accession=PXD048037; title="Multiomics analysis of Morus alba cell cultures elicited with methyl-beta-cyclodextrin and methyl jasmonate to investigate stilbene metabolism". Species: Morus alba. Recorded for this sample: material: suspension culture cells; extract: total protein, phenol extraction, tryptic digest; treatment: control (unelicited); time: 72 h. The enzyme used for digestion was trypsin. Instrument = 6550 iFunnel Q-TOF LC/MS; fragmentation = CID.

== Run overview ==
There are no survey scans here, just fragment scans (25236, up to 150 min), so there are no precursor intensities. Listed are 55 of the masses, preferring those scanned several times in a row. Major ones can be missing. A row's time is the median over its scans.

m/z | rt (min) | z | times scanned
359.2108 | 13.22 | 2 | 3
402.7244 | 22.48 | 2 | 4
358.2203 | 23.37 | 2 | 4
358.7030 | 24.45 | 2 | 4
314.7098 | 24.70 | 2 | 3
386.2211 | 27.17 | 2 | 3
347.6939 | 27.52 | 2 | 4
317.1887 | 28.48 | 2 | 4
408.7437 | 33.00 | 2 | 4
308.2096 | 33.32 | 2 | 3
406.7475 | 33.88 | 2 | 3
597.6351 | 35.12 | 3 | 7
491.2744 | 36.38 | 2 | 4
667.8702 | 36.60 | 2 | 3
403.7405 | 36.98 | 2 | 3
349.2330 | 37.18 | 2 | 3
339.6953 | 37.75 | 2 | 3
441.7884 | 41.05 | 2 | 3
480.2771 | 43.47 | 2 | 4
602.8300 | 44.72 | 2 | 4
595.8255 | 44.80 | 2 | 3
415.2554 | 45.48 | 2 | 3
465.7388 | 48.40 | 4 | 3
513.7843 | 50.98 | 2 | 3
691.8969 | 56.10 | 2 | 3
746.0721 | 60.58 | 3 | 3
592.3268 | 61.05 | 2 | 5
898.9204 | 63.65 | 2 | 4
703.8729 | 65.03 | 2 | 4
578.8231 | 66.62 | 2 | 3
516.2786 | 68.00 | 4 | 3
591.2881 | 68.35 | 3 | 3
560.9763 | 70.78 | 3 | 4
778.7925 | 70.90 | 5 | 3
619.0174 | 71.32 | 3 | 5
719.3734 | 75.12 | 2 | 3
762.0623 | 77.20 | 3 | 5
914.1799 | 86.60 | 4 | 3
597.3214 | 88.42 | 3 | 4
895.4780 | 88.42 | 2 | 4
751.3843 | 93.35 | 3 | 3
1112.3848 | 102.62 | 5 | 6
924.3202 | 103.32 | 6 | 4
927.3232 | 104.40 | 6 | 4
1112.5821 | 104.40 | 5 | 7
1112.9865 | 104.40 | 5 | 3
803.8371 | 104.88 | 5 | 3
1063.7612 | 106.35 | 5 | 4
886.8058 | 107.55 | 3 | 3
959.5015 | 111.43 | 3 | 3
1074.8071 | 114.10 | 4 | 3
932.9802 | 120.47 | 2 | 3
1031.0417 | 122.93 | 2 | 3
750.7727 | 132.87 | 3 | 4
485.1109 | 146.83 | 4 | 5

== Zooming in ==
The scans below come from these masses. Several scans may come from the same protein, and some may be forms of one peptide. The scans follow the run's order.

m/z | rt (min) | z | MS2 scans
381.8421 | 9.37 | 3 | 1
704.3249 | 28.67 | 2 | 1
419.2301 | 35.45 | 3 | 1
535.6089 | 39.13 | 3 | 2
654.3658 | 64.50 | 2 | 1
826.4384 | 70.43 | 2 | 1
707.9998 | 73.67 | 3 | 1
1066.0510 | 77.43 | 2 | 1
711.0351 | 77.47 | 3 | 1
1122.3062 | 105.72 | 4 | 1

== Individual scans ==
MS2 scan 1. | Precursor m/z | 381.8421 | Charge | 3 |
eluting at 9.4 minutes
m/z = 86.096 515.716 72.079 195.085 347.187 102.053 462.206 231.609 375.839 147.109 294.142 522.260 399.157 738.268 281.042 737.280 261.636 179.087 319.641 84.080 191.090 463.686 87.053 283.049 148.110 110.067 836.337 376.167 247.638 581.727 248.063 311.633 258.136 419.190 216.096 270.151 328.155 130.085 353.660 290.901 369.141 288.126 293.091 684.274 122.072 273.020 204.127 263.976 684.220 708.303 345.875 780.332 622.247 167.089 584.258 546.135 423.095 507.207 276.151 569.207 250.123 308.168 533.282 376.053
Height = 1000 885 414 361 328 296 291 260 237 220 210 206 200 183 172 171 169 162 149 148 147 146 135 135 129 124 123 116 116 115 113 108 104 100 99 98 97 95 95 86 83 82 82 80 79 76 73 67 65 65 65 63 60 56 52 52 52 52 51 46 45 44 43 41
Candidate sequences: {"LGHVDC[Carbamidomethyl]DAEK": "near certain"}
Source protein: protein disulfide-isomerase (L484_009835, W9SCL0, Morus notabilis)
Explained peaks:
* 72.08 = imm. V
* 84.08 = imm. K-NH3
* 86.10 = imm. L/I
* 102.05 = imm. E
* 130.09 = y1-NH3
* 147.11 = y1
* 195.09 = GH internal
* 204.13 = b4^2
* 231.61 = y4^2
* 261.64 = b5^2
* 276.15 = y2
* 308.17 = b3
* 311.63 = y5^2
* 347.19 = y3
* 369.14 = y6^2
* 375.84 = precursor-H2O^3
* 376.17 = precursor-NH3^3
* 399.16 = b7^2
* 507.21 = y9-NH3^2
* 515.72 = y9^2
* 522.26 = b5
* 622.25 = y5
* 737.28 = y6
* 836.34 = y7

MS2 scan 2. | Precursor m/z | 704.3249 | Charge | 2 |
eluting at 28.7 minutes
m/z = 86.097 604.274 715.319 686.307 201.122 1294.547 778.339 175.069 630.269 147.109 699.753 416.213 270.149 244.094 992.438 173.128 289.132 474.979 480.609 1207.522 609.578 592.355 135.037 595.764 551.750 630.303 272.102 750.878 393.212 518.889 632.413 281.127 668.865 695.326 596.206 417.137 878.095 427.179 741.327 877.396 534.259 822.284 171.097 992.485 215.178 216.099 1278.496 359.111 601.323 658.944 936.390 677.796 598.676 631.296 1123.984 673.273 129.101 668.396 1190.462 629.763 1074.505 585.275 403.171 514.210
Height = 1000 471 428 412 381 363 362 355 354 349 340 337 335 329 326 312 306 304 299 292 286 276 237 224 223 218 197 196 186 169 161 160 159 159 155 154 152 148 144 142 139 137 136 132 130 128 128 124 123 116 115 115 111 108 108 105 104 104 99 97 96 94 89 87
Candidate sequences: {"ISSQDVDENIC[Carbamidomethyl]K": "very likely"}
Source protein: 40S ribosomal protein S13 (L484_004363, W9RRR7, Morus notabilis)
Explained peaks:
* 86.10 = imm. L/I
* 129.10 = y1-H2O
* 173.13 = a2
* 201.12 = b2
* 270.15 = b3-H2O
* 289.13 = y2-H2O
* 416.21 = b4
* 514.21 = b5-NH3
* 551.75 = y9-H2O^2
* 595.76 = y10-NH3^2
* 604.27 = y10^2
* 630.30 = b6
* 695.33 = precursor-H2O^2
* 778.34 = y6
* 877.40 = y7
* 992.44 = y8
* 1207.52 = y10
* 1294.55 = y11

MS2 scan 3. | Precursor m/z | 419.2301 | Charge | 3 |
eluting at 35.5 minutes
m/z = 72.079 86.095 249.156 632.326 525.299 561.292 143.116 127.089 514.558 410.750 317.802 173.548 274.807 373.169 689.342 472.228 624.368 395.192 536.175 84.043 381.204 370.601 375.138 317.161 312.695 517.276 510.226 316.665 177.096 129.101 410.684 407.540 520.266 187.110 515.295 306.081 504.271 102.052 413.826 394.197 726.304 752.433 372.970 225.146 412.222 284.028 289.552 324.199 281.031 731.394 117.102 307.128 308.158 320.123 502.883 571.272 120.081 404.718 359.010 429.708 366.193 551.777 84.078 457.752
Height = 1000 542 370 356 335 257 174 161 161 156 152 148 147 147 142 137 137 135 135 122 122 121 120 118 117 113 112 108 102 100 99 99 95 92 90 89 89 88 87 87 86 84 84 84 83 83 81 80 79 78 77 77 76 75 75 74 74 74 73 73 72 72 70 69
Candidate sequences: {"AKDPIVAGIEDK": "very likely"}
Source protein: procollagen-proline 4-dioxygenase (L484_011286, W9SGN4, Morus notabilis)
Explained peaks:
* 72.08 = imm. V
* 84.04 = imm. E-H2O
* 86.10 = imm. L/I
* 308.16 = y6-NH3^2
* 312.70 = b6^2
* 316.67 = y6^2
* 366.19 = y7^2
* 373.17 = y3-H2O
* 395.19 = b4-NH3
* 412.22 = b4
* 504.27 = y4
* 520.27 = y10-NH3^2
* 525.30 = b5
* 561.29 = y5
* 624.37 = b6
* 632.33 = y6
* 731.39 = y7
* 752.43 = b8

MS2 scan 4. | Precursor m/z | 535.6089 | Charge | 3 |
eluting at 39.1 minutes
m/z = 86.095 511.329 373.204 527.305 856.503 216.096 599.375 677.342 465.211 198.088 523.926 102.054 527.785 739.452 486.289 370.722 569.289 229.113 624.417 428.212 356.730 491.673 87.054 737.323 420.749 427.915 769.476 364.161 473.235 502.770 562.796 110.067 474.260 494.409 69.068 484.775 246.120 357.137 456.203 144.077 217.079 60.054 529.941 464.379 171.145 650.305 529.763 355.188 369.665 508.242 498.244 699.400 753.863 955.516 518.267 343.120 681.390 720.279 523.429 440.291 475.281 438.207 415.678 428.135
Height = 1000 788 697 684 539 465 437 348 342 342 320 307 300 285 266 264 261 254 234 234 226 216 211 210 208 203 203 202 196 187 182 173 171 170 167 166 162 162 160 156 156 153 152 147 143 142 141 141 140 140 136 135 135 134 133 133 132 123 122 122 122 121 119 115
Candidate sequences: {"RGILAIDESNATC[Carbamidomethyl]GK": "near certain"}
Source protein: Fructose-bisphosphate aldolase (L484_025843, W9R2N5, Morus notabilis)
Explained peaks:
* 86.10 = imm. L/I
* 87.05 = imm. N
* 102.05 = imm. E
* 364.16 = y3
* 440.29 = b4
* 465.21 = y4
* 511.33 = b5
* 529.94 = precursor-NH3^3
* 624.42 = b6
* 650.31 = y6
* 737.32 = y7
* 739.45 = b7
* 955.52 = b9

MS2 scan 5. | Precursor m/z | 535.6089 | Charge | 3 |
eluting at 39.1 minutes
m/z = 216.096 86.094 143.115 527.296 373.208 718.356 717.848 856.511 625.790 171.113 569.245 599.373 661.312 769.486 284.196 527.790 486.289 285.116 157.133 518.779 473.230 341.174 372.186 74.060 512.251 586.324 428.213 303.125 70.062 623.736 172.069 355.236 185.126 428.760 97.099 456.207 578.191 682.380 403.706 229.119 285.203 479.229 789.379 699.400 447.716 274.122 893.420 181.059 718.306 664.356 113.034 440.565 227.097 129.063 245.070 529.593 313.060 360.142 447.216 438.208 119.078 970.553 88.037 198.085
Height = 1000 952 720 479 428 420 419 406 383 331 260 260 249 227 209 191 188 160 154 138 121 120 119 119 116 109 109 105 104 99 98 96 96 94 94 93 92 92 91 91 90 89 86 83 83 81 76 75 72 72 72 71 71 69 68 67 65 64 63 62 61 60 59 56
Candidate sequences: {"GILAIDESNATC[Carbamidomethyl]GKR": "very likely"}
Source protein: Fructose-bisphosphate aldolase (L484_025843, W9R2N5, Morus notabilis)
Explained peaks:
* 74.06 = imm. T
* 86.09 = imm. L/I
* 171.11 = b2
* 284.20 = b3
* 285.20 = y2-H2O
* 355.24 = b4
* 403.71 = y7^2
* 438.21 = y8-H2O^2
* 447.22 = y8^2
* 569.25 = y10^2
* 625.79 = y11^2
* 661.31 = y12^2
* 717.85 = y13^2
* 718.36 = y13^2 iso1
* 789.38 = y7-NH3
* 893.42 = y8
Probable second peptide in the scan: TNSGIILPEK (2+), giving b2 216.10, y3 373.21, y4 486.29, y5 599.37, b7 699.40, y8 856.51, y9 970.55

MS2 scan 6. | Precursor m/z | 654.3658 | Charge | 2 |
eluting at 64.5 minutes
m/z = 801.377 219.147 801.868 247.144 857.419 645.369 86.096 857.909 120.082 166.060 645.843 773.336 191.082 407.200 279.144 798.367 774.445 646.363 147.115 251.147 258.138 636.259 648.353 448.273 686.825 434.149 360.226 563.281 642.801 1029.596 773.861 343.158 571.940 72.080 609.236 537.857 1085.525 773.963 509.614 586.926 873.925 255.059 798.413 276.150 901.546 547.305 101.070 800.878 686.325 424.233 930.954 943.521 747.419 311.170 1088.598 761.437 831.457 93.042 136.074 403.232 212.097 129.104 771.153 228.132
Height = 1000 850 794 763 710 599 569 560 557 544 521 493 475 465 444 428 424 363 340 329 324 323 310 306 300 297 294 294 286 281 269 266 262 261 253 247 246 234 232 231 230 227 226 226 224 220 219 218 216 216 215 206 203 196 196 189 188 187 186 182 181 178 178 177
Candidate sequences: {"[Formyl]-HIQQLLTVAEK": "likely"}
Source protein: protein disulfide-isomerase (L484_009835, W9SCL0, Morus notabilis), if the peptide is right
Explained peaks:
* 72.08 = imm. V
* 86.10 = imm. L/I
* 101.07 = imm. Q
* 129.10 = y1-H2O
* 147.12 = y1
* 166.06 = b1
* 251.15 = a2
* 279.14 = b2
* 407.20 = b3
* 547.31 = y5
* 645.37 = precursor-H2O^2
* 648.35 = b5
* 761.44 = b6
* 901.55 = y8
* 943.52 = b8-H2O
* 1029.60 = y9

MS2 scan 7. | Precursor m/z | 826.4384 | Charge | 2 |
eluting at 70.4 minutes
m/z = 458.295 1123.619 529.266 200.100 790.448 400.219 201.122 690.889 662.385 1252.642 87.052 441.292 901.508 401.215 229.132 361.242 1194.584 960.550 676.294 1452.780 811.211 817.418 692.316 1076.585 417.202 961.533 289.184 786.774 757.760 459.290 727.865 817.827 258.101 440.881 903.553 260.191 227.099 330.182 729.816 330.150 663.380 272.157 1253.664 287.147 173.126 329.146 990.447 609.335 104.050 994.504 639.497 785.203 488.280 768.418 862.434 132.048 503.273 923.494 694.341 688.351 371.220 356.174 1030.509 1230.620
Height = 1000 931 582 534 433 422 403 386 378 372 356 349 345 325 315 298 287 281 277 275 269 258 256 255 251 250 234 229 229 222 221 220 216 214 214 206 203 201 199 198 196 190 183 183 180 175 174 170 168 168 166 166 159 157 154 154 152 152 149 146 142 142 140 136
Candidate sequences: {"SLAQEYGIQGFPTIK": "near certain"}
Source protein: protein disulfide-isomerase (L484_009835, W9SCL0, Morus notabilis)
Explained peaks:
* 173.13 = a2
* 201.12 = b2
* 272.16 = b3
* 329.15 = AQE internal
* 361.24 = y3
* 400.22 = b4
* 458.30 = y4
* 529.27 = b5
* 662.39 = y6
* 692.32 = b6
* 790.45 = y7
* 817.42 = precursor-H2O^2
* 862.43 = b8
* 960.55 = y9
* 1123.62 = y10
* 1194.58 = b11
* 1252.64 = y11

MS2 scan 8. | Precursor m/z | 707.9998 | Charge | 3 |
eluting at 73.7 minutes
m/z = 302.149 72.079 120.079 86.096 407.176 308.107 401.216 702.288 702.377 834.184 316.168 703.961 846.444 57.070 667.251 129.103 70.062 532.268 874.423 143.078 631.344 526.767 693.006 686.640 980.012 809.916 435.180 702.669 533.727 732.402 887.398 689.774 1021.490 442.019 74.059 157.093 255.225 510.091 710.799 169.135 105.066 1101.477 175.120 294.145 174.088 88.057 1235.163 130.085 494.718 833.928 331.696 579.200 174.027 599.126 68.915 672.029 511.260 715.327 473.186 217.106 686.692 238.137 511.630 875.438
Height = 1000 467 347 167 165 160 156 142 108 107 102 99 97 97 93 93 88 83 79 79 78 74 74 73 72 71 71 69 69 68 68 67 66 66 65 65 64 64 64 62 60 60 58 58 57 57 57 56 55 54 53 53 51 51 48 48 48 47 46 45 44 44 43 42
Candidate sequences: {"AAAALHDCFSNFGDAVDEIR": "toss-up"}
Source protein: 21 kDa protein (L484_011998, W9RGV6, Morus notabilis), if the peptide is right
Explained peaks:
* 72.08 = imm. V
* 86.10 = imm. L/I
* 120.08 = imm. F
* 175.12 = y1
* 316.17 = y5^2
* 511.26 = y9^2
* 532.27 = y4
* 631.34 = y5
* 702.29 = b14-NH3^2
* 702.38 = y6
* 710.80 = b14^2
* 874.42 = y8
* 1021.49 = y9
* 1101.48 = b11

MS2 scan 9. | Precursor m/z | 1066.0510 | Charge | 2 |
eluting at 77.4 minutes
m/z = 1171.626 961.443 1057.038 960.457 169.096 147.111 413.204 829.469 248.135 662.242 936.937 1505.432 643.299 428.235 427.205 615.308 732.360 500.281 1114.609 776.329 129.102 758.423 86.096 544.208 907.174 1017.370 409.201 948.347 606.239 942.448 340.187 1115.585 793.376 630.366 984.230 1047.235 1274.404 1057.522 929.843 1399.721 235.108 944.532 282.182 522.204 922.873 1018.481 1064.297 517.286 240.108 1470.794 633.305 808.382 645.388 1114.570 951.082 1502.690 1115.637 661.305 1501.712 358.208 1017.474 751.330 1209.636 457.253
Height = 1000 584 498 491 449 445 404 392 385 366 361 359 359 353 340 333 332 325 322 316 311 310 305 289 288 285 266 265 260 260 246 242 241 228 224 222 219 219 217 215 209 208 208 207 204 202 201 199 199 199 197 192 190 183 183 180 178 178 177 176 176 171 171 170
Candidate sequences: {"APLESYADIGGLDAQIQEIK": "very likely"}
Source protein: 26S proteasome regulatory subunit 4-B-like protein (L484_015161, W9SS15, Morus notabilis)
Explained peaks:
* 86.10 = imm. L/I
* 129.10 = y1-H2O
* 147.11 = y1
* 169.10 = b2
* 282.18 = b3
* 340.19 = PLE internal
* 500.28 = y4-NH3
* 517.29 = y4
* 630.37 = y5
* 643.30 = b6-H2O
* 661.31 = b6
* 732.36 = b7
* 758.42 = y6
* 829.47 = y7
* 942.45 = b9-H2O
* 960.46 = b9
* 1017.47 = b10
* 1018.48 = b10 iso1
* 1057.04 = precursor-H2O^2
* 1057.52 = precursor-NH3^2
* 1114.61 = y10
* 1171.63 = y11
* 1399.72 = y13
* 1470.79 = y14
* 1501.71 = b15

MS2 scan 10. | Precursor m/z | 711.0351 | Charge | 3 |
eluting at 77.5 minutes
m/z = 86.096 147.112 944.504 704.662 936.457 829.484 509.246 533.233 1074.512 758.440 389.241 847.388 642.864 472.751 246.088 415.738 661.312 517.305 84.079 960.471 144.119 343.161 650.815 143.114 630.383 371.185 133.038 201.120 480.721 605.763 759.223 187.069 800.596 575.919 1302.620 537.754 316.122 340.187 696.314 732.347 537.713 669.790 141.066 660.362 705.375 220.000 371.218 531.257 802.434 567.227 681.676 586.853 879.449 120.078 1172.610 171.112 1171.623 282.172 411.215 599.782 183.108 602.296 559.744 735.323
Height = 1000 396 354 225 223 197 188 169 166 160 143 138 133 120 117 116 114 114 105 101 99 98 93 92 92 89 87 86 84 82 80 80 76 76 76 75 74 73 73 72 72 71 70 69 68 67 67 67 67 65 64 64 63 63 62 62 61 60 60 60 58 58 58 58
Same neutral mass as scan 9, in a different charge state and at about the same time. Recurring here: that scan's b6, b7, b9, y1, y6, y7 and y11.
Candidate sequences: {"APLESYADIGGLDAQIQEIK": "near certain"}
Source protein: 26S proteasome regulatory subunit 4-B-like protein (L484_015161, W9SS15, Morus notabilis)
Explained peaks:
* 86.10 = imm. L/I
* 147.11 = y1
* 171.11 = IG internal
* 340.19 = PLE internal
* 343.16 = DIGG internal
* 371.22 = y6-NH3^2
* 389.24 = y3
* 472.75 = y8^2
* 517.31 = y4
* 630.38 = y5
* 642.86 = y12^2
* 661.31 = b6
* 732.35 = b7
* 758.44 = y6
* 829.48 = y7
* 847.39 = b8
* 944.50 = y8
* 960.47 = b9
* 1074.51 = b11
* 1171.62 = y11
* 1302.62 = b13

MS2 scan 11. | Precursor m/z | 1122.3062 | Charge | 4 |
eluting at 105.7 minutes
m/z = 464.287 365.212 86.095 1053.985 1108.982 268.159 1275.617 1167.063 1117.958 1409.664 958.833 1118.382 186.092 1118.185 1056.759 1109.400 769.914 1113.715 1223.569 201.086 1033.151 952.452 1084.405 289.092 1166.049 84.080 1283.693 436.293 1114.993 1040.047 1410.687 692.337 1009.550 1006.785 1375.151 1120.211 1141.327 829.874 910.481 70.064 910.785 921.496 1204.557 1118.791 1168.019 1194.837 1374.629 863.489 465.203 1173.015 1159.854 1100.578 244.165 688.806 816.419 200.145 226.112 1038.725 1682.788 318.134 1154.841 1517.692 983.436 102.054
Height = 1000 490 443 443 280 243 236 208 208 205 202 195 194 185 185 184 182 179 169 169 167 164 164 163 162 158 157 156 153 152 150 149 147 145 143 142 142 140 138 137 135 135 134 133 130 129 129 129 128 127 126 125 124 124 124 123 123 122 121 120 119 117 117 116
Candidate sequences: {"VPPAVPGIMFLSGGQSEAEATLNLNAMNQSPNPWHVSFSYAR with an M+1 precursor": "toss-up"}
Explained peaks:
* 70.06 = imm. P
* 86.10 = imm. L/I
* 102.05 = imm. E
* 365.21 = b4
* 464.29 = b5
* 829.87 = y14-NH3^2
* 1009.55 = b10
* 1167.06 = y20^2
* 1223.57 = y21^2
* 1409.66 = y25^2
* 1517.69 = y27^2

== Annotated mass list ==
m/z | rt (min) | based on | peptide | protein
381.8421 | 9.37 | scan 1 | LGHVDC[Carbamidomethyl]DAEK | protein disulfide-isomerase (W9SCL0)
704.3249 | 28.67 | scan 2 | ISSQDVDENIC[Carbamidomethyl]K | 40S ribosomal protein S13 (W9RRR7)
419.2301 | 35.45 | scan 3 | AKDPIVAGIEDK | procollagen-proline 4-dioxygenase (W9SGN4)
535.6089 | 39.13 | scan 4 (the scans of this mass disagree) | RGILAIDESNATC[Carbamidomethyl]GK | Fructose-bisphosphate aldolase (W9R2N5)
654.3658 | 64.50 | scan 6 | [Formyl]-HIQQLLTVAEK (uncertain) | protein disulfide-isomerase (W9SCL0), if the peptide is right
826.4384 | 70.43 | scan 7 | SLAQEYGIQGFPTIK | protein disulfide-isomerase (W9SCL0)
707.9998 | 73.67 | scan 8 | AAAALHDCFSNFGDAVDEIR (uncertain) | 21 kDa protein (W9RGV6), if the peptide is right
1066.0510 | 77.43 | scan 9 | APLESYADIGGLDAQIQEIK | 26S proteasome regulatory subunit 4-B-like protein (W9SS15)
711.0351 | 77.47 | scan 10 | APLESYADIGGLDAQIQEIK | 26S proteasome regulatory subunit 4-B-like protein (W9SS15)
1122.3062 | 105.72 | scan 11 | VPPAVPGIMFLSGGQSEAEATLNLNAMNQSPNPWHVSFSYAR with an M+1 precursor (only a guess) | -

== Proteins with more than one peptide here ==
- Scans 1 and 7: 2 peptides of protein disulfide-isomerase (L484_009835, W9SCL0, Morus notabilis). These scans cover residues 95-109 and 213-222 of its 439 residues. Scan 6 may belong here too.
- Scans 4 and 5: 2 peptides of Fructose-bisphosphate aldolase (L484_025843, W9R2N5, Morus notabilis). These scans cover residues 59-74 of its 390 residues.